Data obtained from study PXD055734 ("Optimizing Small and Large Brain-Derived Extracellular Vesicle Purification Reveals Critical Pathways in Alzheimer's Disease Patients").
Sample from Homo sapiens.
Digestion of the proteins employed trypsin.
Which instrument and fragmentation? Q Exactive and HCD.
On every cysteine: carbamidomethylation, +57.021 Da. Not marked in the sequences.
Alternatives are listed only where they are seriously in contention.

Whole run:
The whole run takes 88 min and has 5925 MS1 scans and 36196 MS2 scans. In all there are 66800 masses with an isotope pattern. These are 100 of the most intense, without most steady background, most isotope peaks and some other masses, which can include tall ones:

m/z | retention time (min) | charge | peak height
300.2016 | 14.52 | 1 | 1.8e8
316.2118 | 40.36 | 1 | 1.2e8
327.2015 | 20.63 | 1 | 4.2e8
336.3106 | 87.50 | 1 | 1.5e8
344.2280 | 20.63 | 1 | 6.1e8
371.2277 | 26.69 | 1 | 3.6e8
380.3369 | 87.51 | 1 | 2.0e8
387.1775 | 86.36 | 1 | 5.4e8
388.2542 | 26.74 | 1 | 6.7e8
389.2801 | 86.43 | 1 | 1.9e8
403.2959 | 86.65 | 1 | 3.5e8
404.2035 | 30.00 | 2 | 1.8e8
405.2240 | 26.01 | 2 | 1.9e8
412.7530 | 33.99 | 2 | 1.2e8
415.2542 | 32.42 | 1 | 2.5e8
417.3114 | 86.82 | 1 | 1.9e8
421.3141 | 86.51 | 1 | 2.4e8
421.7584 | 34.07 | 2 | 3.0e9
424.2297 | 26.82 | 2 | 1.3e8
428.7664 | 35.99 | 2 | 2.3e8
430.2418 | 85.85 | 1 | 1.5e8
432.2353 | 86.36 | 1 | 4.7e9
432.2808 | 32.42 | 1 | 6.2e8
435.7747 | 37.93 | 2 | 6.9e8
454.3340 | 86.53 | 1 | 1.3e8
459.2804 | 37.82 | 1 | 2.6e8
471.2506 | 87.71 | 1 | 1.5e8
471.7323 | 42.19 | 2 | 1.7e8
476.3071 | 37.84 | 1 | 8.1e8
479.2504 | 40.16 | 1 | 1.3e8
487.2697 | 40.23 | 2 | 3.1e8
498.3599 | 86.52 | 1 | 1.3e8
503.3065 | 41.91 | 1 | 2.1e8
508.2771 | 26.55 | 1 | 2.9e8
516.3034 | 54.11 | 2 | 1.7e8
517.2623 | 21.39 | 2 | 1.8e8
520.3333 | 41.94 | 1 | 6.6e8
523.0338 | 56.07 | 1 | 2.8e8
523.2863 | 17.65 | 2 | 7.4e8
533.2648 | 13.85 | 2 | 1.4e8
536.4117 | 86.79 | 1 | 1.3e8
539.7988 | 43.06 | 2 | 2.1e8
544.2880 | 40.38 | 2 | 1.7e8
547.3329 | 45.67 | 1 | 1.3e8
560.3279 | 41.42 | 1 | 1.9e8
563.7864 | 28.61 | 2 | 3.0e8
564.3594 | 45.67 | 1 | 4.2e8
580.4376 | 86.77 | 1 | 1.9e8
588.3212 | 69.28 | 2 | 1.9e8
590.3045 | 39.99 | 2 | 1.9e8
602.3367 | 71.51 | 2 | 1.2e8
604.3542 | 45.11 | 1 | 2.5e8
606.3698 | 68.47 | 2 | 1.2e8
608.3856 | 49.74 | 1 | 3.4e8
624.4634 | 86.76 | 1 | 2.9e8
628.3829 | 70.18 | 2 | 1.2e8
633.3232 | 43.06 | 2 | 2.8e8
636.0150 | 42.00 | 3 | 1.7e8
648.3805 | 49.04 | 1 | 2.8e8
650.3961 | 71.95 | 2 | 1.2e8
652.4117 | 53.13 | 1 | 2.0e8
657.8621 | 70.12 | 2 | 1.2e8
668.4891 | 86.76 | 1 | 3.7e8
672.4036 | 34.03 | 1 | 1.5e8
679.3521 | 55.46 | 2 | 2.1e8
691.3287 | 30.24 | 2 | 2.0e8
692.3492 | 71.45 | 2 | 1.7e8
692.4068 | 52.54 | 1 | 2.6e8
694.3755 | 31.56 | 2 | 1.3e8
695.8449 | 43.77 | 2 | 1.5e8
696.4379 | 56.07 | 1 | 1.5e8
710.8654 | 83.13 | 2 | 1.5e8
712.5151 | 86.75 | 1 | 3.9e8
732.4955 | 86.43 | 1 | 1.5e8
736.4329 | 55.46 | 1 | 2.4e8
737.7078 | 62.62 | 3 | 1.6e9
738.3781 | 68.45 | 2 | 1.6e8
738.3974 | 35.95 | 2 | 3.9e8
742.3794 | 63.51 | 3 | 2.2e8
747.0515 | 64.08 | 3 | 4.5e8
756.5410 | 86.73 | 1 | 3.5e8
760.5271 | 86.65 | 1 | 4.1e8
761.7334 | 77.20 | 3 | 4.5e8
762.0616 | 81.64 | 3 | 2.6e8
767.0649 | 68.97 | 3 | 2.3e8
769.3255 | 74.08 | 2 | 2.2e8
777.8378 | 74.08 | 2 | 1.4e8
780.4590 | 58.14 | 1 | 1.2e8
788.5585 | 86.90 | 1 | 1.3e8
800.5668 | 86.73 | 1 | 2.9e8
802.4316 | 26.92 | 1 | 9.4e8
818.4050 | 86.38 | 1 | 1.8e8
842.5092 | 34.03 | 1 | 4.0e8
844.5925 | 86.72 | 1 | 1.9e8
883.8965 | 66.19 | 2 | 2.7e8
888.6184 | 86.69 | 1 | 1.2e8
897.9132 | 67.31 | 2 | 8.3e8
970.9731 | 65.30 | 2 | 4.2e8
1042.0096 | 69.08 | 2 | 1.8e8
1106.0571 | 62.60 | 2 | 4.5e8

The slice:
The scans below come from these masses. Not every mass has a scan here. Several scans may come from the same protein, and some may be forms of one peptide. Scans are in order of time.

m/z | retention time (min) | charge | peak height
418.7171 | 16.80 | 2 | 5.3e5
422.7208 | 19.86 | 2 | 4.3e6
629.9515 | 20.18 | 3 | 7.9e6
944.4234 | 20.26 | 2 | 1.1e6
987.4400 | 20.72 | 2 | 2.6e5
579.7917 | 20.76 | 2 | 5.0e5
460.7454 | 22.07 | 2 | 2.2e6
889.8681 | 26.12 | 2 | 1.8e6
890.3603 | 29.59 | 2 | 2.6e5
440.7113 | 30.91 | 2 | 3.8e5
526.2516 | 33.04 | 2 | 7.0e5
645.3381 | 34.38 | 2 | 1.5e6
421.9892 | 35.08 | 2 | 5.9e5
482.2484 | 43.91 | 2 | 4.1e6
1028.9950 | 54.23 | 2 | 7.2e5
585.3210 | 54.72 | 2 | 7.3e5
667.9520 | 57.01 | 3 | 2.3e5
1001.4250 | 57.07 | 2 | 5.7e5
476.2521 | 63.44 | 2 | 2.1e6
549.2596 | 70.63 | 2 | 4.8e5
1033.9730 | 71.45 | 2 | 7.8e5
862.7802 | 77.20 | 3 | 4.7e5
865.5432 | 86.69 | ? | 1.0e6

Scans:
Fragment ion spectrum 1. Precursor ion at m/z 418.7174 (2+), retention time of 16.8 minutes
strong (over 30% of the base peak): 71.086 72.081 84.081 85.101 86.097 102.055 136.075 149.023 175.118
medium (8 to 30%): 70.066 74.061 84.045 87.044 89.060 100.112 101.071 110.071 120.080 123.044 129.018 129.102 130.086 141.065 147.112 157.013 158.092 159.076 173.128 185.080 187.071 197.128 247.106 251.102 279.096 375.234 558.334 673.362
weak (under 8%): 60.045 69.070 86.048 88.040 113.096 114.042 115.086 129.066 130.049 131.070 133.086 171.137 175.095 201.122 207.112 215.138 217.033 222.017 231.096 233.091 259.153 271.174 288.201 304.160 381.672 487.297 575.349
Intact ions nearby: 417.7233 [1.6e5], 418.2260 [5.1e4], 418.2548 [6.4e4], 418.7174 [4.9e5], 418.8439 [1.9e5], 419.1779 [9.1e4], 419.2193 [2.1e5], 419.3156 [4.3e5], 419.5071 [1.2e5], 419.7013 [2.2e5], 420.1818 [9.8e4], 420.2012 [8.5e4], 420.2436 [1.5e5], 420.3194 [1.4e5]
Identified fragments: y1 175.118; y2 288.201; y4 487.297; y5 558.334; y6 673.362; b2 279.096; y1-NH3 158.092; y2-NH3 271.174; a2 251.102; immonium Q-NH3 84.045; immonium L/I 86.097; immonium D 88.040; immonium Q 101.071; immonium Y 136.075
Best hit: YDAAQLR
Confidence in the match: 0.99

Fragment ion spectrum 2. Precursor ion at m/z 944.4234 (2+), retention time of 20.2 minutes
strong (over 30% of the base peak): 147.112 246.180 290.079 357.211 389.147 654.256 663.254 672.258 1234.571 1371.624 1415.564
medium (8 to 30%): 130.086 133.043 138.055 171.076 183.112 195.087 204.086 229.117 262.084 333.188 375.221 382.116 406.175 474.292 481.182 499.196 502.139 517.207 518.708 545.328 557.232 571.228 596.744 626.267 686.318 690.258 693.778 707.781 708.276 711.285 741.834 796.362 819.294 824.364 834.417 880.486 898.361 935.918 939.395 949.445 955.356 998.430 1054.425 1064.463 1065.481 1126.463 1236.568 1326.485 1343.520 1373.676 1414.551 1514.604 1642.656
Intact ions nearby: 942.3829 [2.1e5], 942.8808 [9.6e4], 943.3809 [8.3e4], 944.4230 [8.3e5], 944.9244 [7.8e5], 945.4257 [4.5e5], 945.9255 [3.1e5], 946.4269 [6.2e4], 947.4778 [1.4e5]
Identified fragments: y1 147.112; y2 246.180; y3 375.221; y4 474.292; y5 545.328; y8 834.417; y9 949.445; y10 1064.463; y12 1234.571; y13 1371.624; y13^2+ 686.318; b2 290.079; b3 389.147; b4 517.207; b5 654.256; b6 711.285; b7 824.364; b8 939.395; b9 1054.425; b10^2+ 571.228; b12 1343.520; b12^2+ 672.258; b13 1414.551; b13^2+ 707.781; b15 1642.656; y1-NH3 130.086; y3-H2O 357.211; y14-NH3^2+ 741.834; b4-H2O 499.196; b9-H2O^2+ 518.708; b12-NH3 1326.485; b12-H2O^2+ 663.254; a1 133.043; a2 262.084; a5 626.267; p-NH3^2+ 935.918; HG internal 195.087; EV internal 229.117; b13^2+ iso1 708.276; b13 iso1 1415.564
Best hit: CEVQHGIDDSSDAVEVK
Confidence in the match: 0.99

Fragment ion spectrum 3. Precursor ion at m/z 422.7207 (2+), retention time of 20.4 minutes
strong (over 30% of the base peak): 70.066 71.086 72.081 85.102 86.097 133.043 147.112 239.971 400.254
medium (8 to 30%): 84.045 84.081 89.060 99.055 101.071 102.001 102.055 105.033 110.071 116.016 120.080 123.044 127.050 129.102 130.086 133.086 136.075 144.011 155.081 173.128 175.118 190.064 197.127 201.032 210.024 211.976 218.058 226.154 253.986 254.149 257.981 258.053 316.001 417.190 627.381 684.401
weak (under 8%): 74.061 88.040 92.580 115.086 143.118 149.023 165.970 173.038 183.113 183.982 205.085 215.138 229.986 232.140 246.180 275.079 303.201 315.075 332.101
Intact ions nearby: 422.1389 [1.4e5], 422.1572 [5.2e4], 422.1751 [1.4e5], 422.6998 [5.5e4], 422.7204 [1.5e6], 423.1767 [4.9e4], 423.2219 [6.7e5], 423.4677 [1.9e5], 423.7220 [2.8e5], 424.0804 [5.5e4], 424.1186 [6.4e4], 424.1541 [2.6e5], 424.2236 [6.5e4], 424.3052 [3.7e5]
Identified fragments: y1 147.112; y2 246.180; y3 303.201; y4 400.254; y7 627.381; y8 684.401; b2 218.058; b3 275.079; b4 332.101; y1-H2O 129.102; y1-NH3 130.086; a1 133.043; a2 190.064; PG internal 155.081; PGV internal 254.149; immonium P 70.066; immonium V 72.081; immonium K-NH3 84.081; immonium L/I 86.097
Best hit: CGGGLPGVK
Confidence in the match: 0.99

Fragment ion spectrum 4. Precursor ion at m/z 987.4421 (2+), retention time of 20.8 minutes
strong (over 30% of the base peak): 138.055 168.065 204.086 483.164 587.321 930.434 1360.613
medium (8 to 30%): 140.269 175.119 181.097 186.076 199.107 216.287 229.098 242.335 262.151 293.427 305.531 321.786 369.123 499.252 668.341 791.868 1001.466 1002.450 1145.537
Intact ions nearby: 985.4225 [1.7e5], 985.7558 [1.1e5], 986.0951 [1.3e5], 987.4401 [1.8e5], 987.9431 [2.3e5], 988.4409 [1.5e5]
Identified fragments: y1 175.119; y6 587.321; y11 930.434; y12 1001.466; y14 1145.537; y17 1360.613; y5-NH3 499.252; b3-H2O 369.123; b5-H2O 483.164; a2 199.107
Best hit: EPCGGLGGTGSAGGGGDANGGLR
Confidence in the match: 0.90

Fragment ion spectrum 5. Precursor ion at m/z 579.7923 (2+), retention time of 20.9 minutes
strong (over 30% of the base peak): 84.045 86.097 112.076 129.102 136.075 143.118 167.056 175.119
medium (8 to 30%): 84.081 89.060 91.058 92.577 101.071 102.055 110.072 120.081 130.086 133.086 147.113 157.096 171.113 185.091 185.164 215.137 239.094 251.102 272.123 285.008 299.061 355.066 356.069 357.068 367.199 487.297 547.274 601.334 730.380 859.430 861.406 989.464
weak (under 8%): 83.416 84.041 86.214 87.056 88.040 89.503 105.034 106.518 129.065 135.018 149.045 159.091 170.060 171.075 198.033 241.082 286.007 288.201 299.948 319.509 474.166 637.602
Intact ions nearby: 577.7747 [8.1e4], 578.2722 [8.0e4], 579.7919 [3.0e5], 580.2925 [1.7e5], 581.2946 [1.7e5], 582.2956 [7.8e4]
Identified fragments: y1 175.119; y2 288.201; y4 487.297; y5 601.334; y6 730.380; y7 859.430; b2 171.113; a2 143.118; immonium E-H2O 84.045; immonium L/I 86.097; immonium N 87.056; immonium Q 101.071; immonium E 102.055
Best hit: GLEEENAQLR
Confidence in the match: 0.99

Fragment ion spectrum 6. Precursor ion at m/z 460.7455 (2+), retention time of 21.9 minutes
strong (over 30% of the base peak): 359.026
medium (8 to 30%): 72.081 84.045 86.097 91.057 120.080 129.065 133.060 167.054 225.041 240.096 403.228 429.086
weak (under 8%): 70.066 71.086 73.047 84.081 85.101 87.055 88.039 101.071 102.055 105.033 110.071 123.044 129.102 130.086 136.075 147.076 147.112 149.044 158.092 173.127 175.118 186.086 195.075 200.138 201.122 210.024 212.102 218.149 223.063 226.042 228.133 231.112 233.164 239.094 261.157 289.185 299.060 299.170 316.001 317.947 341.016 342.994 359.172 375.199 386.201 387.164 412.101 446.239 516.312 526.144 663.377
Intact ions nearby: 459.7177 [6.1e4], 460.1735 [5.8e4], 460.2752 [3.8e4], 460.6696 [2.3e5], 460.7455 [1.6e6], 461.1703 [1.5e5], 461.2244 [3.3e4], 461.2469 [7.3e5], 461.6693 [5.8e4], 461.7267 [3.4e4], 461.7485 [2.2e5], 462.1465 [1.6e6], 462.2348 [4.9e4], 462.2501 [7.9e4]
Identified fragments: y1 147.112; y2 218.149; y3 289.185; y4 403.228; y5 516.312; y6 663.377; y1-H2O 129.102; y1-NH3 130.086; y2-H2O 200.138; y2-NH3 201.122; y4-NH3 386.201; b2-H2O 240.096; b3-H2O 387.164; a1 102.055; INA internal 299.170; FIN internal 375.199; FINA internal 446.239; immonium E-H2O 84.045; immonium K-NH3 84.081; immonium L/I 86.097; immonium N 87.055; immonium Q 101.071; immonium F 120.080
Best hit: EQFINAAK
Confidence in the match: 0.98

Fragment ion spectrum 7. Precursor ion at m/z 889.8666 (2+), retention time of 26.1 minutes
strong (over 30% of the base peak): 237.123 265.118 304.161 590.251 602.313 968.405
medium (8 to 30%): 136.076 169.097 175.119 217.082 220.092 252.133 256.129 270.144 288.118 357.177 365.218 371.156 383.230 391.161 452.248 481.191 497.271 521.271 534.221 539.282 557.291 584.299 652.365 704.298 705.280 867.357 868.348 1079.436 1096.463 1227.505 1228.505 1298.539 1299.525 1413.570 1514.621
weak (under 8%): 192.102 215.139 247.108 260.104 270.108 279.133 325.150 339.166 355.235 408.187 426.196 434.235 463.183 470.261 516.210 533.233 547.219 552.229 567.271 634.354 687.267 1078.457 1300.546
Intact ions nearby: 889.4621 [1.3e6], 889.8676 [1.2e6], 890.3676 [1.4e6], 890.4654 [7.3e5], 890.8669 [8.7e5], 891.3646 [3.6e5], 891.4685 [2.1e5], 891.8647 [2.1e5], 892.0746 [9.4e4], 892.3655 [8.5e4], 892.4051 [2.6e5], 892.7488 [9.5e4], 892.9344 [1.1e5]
Identified fragments: y1 175.119; y2 304.161; y4 533.233; y5 590.251; y6 704.298; y7 867.357; y8 968.405; y9 1096.463; y10 1227.505; y11 1298.539; y12 1413.570; y13 1514.621; b2 265.118; b4 481.191; b5 552.229; y6-NH3 687.267; y9-H2O 1078.457; y9-NH3 1079.436; b2-H2O 247.108; b4-H2O 463.183; b5-H2O 534.221; a2 237.123; TD internal 217.082; MQ internal 260.104; TDA-H2O internal 270.108; TDA internal 288.118; immonium Y 136.076; y10 iso1 1228.505
Best hit: TYTDAMQTYNGNDER
Confidence in the match: 0.99

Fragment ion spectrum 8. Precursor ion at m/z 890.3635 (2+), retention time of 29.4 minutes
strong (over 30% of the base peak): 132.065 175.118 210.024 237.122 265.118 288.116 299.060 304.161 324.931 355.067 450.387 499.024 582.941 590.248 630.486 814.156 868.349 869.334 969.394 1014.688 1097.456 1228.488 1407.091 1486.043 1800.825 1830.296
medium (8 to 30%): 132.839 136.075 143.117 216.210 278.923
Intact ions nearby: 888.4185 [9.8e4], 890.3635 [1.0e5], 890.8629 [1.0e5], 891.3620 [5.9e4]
Relative to scan 7, this peptide measures about 0.99 Da heavier. The peaks in common include that scan's b2, y1, y2 and y5. Moved by the same mass: that scan's y7 to 868.349, y8 to 969.394, y9 to 1097.456, y10 to 1228.488.
Identified fragments: y1 175.118; y2 304.161; y5 590.248; y7 868.349; y8 969.394; y9 1097.456; y10 1228.488; b2 265.118; a2 237.122; TDA internal 288.116; immonium Y 136.075
Best hit: TYTDAMQTYN(+0.98)GNDER
Confidence in the match: 0.98

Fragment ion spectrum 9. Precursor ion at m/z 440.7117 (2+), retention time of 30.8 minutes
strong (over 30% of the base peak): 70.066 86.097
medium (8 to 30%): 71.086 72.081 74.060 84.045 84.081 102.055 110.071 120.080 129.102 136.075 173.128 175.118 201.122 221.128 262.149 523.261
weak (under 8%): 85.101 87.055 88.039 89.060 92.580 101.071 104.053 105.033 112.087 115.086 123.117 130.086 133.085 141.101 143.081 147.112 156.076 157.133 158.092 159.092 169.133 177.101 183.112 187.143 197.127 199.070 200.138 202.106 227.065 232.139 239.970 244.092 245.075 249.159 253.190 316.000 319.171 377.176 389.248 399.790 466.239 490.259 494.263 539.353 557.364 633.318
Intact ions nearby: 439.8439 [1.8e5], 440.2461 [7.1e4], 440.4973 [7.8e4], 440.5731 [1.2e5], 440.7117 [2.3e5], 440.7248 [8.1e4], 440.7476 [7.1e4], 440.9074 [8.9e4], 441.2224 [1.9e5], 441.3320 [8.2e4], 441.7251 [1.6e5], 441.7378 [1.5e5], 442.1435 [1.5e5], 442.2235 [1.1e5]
Identified fragments: y1 175.118; y2 232.139; y3 319.171; y4 466.239; y5 523.261; b2 245.075; y1-NH3 158.092; b2-H2O 227.065; a1 102.055; immonium E-H2O 84.045; immonium L/I 86.097; immonium D 88.039; immonium R-NH3 112.087; immonium F 120.080
Best hit: EDLGFSGR
Confidence in the match: 0.99

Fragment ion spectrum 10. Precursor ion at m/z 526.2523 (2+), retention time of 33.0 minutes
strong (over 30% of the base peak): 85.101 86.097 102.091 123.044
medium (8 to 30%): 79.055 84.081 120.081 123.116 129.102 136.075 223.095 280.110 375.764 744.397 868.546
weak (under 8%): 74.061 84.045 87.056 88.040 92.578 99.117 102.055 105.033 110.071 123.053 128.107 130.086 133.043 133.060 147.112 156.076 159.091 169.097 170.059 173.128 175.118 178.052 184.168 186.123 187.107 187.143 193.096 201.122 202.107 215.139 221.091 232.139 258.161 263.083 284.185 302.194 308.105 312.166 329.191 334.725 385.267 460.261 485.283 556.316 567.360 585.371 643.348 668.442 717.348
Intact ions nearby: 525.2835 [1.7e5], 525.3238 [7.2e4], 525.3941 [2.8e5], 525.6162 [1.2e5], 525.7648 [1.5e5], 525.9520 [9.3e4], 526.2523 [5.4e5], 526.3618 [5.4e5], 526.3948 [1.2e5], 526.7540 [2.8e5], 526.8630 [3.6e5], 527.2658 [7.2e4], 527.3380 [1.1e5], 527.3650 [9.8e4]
Identified fragments: y1 175.118; y2 232.139; y3 329.191; y5 556.316; y6 643.348; y7 744.397; b2 308.105; y3-NH3 312.166; a1 133.043; a2 280.110; immonium T 74.061; immonium L/I 86.097; immonium N 87.056; immonium F 120.081
Best hit: CFTSNLPGR
Confidence in the match: 0.75

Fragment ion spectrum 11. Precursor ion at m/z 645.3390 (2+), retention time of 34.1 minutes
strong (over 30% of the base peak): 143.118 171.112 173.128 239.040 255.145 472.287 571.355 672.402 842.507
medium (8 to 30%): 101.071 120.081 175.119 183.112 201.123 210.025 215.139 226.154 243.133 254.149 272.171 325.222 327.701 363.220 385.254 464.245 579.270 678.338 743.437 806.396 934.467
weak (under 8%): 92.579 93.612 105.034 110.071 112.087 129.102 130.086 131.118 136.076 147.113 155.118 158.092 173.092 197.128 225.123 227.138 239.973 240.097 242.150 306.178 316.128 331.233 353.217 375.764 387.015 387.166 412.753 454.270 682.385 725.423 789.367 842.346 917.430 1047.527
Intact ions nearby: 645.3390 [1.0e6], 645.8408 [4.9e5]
Identified fragments: y1 175.119; y4 464.245; y5 579.270; y6 678.338; y7 806.396; y9 1047.527; b2 243.133; y1-NH3 158.092; y7-NH3 789.367; y8-NH3 917.430; b2-H2O 225.123; a2 215.139; immonium Q 101.071; immonium R-NH3 112.087
Best hit: ELLQQVDTSTR
Confidence in the match: 0.90

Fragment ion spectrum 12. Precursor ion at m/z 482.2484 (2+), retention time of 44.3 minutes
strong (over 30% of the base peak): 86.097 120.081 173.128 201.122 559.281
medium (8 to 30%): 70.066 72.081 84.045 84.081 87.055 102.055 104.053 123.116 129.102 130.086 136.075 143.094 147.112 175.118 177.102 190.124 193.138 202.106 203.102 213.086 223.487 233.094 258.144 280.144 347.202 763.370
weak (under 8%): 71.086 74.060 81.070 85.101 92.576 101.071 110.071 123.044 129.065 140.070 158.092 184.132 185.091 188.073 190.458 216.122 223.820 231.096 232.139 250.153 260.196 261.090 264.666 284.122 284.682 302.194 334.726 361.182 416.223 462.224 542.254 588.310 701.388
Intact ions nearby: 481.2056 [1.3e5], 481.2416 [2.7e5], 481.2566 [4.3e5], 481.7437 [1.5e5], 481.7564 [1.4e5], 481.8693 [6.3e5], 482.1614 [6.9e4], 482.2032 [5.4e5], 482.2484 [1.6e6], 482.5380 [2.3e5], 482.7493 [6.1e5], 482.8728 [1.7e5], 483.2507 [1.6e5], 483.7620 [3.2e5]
Identified fragments: y1 175.118; y3 347.202; y4 462.224; y5 559.281; y5^2+ 280.144; y7 763.370; b2 201.122; b3 258.144; y1-NH3 158.092; y5-NH3 542.254; a2 173.128; PD-CO internal 185.091; PD internal 213.086; PDA internal 284.122; immonium P 70.066; immonium T 74.060; immonium L/I 86.097; immonium F 120.081
Best hit: SLGFPDATR
Confidence in the match: 0.99

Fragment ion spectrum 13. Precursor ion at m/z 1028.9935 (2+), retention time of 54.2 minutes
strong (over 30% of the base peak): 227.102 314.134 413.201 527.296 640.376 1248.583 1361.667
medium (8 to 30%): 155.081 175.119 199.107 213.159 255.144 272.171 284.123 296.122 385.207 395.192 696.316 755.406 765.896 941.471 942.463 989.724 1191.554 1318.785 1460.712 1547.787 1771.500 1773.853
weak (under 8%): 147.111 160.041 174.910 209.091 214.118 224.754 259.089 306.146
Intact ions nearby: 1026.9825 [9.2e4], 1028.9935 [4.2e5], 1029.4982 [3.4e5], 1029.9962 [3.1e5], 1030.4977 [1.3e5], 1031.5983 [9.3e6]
Identified fragments: y1 175.119; y2 272.171; y5 527.296; y6 640.376; y7 755.406; y9 941.471; y11 1191.554; y12 1248.583; y13 1361.667; y14 1460.712; y15 1547.787; y17 1773.853; b2 155.081; b3 284.123; b7 696.316; y2-NH3 255.144; PE-CO internal 199.107; PE-H2O internal 209.091; VI internal 213.159; PE internal 227.102; PES-H2O internal 296.122; PES internal 314.134; PESV internal 413.201
Best hit: GPEPESVIGYSGEDLPSAPR
Confidence in the match: 0.99

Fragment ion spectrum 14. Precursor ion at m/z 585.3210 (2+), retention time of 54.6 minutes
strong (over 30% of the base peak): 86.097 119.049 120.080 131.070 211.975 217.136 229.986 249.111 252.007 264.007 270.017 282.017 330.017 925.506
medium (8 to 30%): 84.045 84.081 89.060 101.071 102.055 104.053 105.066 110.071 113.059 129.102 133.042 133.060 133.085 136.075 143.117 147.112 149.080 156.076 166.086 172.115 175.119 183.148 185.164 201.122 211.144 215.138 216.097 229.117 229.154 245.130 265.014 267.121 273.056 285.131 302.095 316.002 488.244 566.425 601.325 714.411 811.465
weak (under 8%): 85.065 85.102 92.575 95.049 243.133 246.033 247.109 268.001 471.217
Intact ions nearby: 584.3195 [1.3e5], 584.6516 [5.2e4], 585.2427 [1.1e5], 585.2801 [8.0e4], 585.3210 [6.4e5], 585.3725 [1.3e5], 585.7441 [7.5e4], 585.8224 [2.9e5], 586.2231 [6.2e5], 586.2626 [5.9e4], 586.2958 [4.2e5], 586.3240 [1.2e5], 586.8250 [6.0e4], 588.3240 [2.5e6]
Identified fragments: y1 175.119; y4 488.244; y5 601.325; y6 714.411; y7 811.465; y9 925.506; b2 245.130; y4-NH3 471.217; a2 217.136; immonium E-H2O 84.045; immonium L/I 86.097; immonium E 102.055; immonium M 104.053
Best hit: MIGGPILPSER
Confidence in the match: 0.99

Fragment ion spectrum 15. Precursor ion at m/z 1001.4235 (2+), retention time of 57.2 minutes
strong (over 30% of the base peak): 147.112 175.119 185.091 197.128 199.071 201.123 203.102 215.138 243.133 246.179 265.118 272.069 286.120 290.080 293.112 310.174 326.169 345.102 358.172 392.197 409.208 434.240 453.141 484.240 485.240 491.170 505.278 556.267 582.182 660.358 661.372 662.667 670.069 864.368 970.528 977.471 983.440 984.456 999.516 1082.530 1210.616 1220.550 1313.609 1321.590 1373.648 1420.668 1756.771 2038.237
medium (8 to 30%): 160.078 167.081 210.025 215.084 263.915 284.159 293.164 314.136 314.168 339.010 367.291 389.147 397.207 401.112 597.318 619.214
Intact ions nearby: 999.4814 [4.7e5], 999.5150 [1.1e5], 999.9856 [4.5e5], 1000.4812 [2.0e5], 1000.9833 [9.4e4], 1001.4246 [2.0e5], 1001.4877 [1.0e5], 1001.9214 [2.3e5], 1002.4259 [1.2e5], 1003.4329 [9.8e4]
Identified fragments: y1 147.112; y2 246.179; y4 434.240; y5 505.278; y8 864.368; y11 1220.550; y12 1321.590; y13 1420.668; b2 293.112; b3 453.141; b4 582.182; a2 265.118; CEV internal 389.147
Best hit: YECEVTNELEDDAGMVK
Confidence in the match: 0.99

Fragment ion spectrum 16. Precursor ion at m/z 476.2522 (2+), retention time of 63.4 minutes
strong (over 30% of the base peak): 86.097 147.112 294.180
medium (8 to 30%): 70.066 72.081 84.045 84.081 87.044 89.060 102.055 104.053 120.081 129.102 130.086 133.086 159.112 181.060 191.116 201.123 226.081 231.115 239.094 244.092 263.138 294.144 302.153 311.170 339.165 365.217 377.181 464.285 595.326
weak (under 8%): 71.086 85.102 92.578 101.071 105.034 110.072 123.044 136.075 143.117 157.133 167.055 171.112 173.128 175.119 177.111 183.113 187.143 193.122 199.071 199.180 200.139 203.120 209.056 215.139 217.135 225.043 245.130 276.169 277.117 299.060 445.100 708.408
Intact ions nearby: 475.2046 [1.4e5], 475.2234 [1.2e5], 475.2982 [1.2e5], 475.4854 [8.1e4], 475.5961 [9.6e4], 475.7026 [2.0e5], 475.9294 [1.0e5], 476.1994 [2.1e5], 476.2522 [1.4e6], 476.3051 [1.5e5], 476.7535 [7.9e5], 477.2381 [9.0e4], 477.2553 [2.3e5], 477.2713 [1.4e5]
Identified fragments: y1 147.112; y2 294.180; y3 365.217; y4 464.285; y5 595.326; y6 708.408; b2 244.092; y1-H2O 129.102; y1-NH3 130.086; y2-H2O 276.169; b2-H2O 226.081; b3-H2O 339.165; a1 102.055; VA-CO internal 143.117; VA internal 171.112; MV-CO internal 203.120; IM-CO internal 217.135; MV internal 231.115; IM internal 245.130; MVA internal 302.153; immonium V 72.081; immonium E-H2O 84.045; immonium K-NH3 84.081; immonium L/I 86.097; immonium M 104.053; immonium F 120.081
Best hit: ENIMVAFK
Confidence in the match: 0.99

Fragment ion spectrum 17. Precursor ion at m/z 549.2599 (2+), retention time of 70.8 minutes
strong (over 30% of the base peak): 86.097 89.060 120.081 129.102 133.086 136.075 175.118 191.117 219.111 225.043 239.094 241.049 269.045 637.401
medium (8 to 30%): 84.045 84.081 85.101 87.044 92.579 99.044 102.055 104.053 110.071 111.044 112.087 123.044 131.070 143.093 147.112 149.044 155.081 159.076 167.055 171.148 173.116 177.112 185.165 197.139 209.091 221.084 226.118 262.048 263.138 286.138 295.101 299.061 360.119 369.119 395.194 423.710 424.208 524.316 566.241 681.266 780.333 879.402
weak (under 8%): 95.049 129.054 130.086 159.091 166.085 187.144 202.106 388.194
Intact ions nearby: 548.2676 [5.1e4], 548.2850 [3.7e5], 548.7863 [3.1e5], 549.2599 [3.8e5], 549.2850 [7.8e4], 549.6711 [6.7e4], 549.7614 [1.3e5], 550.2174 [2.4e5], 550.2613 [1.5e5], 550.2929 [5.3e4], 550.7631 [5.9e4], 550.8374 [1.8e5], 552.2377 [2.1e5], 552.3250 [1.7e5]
Identified fragments: y1 175.118; y4 566.241; y5 681.266; y6 780.333; y7 879.402; b2 219.111; a2 191.117; immonium E-H2O 84.045; immonium E 102.055; immonium M 104.053; immonium R-NH3 112.087; immonium F 120.081
Best hit: AFVVDMMER
Confidence in the match: 0.99

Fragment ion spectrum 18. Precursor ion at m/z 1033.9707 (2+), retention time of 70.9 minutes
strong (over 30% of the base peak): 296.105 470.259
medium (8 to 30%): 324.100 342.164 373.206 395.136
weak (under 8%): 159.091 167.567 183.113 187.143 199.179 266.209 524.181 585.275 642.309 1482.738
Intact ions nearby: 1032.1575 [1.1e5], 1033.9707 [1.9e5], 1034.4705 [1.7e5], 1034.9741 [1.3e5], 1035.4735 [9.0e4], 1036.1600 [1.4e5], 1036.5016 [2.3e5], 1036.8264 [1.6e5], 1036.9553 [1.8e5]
Identified fragments: y3 373.206; y4 470.259; y6 642.309; b2 324.100; b3 395.136; b4 524.181; a2 296.105
Best hit: CYAEDLNGELFLGDPPEK
Confidence in the match: 0.90

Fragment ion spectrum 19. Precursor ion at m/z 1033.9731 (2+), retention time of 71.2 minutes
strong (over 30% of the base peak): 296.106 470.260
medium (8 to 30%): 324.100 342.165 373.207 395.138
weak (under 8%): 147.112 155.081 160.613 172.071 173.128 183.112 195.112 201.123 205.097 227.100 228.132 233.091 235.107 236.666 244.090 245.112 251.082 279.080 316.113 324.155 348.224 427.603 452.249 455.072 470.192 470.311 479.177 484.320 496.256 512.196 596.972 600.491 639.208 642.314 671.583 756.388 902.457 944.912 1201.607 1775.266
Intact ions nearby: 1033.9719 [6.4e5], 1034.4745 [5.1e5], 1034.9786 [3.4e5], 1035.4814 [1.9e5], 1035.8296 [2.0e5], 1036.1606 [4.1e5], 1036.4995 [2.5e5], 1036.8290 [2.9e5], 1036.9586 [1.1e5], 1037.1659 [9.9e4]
Same precursor as scan 18 and at about the same time. Recurring here: scan 18's b2, b3, y3, y4 and y6.
Identified fragments: y1 147.112; y3 373.207; y4 470.260; y6 642.314; y8 902.457; y11 1201.607; b2 324.100; b3 395.138; b5 639.208; y4-H2O 452.249; a2 296.106; NG internal 172.071; PP internal 195.112; PE internal 227.100; LN internal 228.132; YA internal 235.107; AED internal 316.113; PPE internal 324.155; YAED internal 479.177
Best hit: CYAEDLNGELFLGDPPEK
Confidence in the match: 0.99

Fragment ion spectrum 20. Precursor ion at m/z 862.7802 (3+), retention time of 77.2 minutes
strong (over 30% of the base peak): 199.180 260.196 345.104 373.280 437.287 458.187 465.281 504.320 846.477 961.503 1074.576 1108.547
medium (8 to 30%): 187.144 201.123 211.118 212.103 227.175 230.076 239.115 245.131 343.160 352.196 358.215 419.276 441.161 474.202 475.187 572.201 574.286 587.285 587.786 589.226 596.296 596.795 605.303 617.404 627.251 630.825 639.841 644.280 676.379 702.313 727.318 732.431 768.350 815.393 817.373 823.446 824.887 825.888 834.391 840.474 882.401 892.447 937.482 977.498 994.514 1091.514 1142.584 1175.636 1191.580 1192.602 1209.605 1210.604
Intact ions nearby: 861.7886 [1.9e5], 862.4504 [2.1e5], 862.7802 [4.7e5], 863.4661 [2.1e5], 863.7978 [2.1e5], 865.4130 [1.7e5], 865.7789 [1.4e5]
Identified fragments: b2 227.175; b4 465.281; b6 676.379; b7 823.446; b8 937.482; b9 994.514; b10 1108.547; b11 1209.605; b11^2+ 605.303; b10-NH3 1091.514; b11-H2O 1191.580; b11-H2O^2+ 596.296; b11-NH3^2+ 596.795; b15-H2O^2+ 824.887; a2 199.180; a4 437.287; LDN internal 343.160; DND internal 345.104; ITH internal 352.196; LDND internal 458.187; PNFNGN internal 644.280; b11 iso1 1210.604
Best hit: IITHPNFNGNTLDNDIM(+15.99)LIKLSS
Confidence in the match: 0.90

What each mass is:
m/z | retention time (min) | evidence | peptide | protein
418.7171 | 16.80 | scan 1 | YDAAQLR | VWF
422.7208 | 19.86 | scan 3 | CGGGLPGVK | BCAN
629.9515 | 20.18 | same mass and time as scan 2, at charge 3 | CEVQHGIDDSSDAVEVK | BCAN
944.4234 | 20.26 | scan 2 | CEVQHGIDDSSDAVEVK | BCAN
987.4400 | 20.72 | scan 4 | EPCGGLGGTGSAGGGGDANGGLR | HAPLN4
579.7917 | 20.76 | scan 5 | GLEEENAQLR | PBXIP1
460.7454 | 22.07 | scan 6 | EQFINAAK | Trypsin (P00761) of Sus scrofa (or a close relative), a contaminant
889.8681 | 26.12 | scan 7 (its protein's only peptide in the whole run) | TYTDAMQTYNGNDER | TSPAN7 (rests on one peptide)
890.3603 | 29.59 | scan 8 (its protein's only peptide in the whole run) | TYTDAMQTYN(+0.98)GNDER | TSPAN7 (rests on one peptide)
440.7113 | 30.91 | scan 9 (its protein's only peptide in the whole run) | EDLGFSGR | GPR37 (rests on one peptide)
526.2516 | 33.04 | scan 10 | CFTSNLPGR (uncertain) | HAPLN4, if the peptide is right
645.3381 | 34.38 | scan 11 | ELLQQVDTSTR | KRT1 (or a close relative), a contaminant
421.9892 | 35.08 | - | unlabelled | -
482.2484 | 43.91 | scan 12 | SLGFPDATR | HAPLN4
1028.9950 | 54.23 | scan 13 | GPEPESVIGYSGEDLPSAPR | a variant or close relative of NFASC
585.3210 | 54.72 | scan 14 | MIGGPILPSER | ALDH7A1
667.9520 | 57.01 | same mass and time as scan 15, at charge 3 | YECEVTNELEDDAGMVK | HAPLN4
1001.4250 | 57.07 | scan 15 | YECEVTNELEDDAGMVK | HAPLN4
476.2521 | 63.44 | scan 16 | ENIMVAFK | AQP4
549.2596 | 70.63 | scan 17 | AFVVDMMER | VWF
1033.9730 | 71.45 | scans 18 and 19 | CYAEDLNGELFLGDPPEK | BCAN
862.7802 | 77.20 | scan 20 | IITHPNFNGNTLDNDIM(+15.99)LIKLSS | Trypsin (P00761) of Sus scrofa, a contaminant
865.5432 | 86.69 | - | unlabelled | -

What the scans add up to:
- Scans 1 and 17: 2 peptides of von Willebrand factor (VWF, P04275). These scans cover residues 1298-1306 and 1831-1837 of its 2813 residues.
- Scans 2, 3, 18 and 19: 3 peptides of Brevican core protein (BCAN, Q96GW7). These scans cover residues 137-153, 250-267 and 322-330 of its 911 residues.
- Scans 4, 12 and 15: 3 peptides of Hyaluronan and proteoglycan link protein 4 (HAPLN4, Q86UW8). These scans cover residues 141-157, 228-250 and 348-356 of its 402 residues. Scan 10 may belong here too.
- Scans 6 and 20: 2 peptides of Trypsin (P00761, Sus scrofa), a common contaminant. These scans cover residues 70-100 of its 231 residues. 1 of the peptides could also come from a close relative.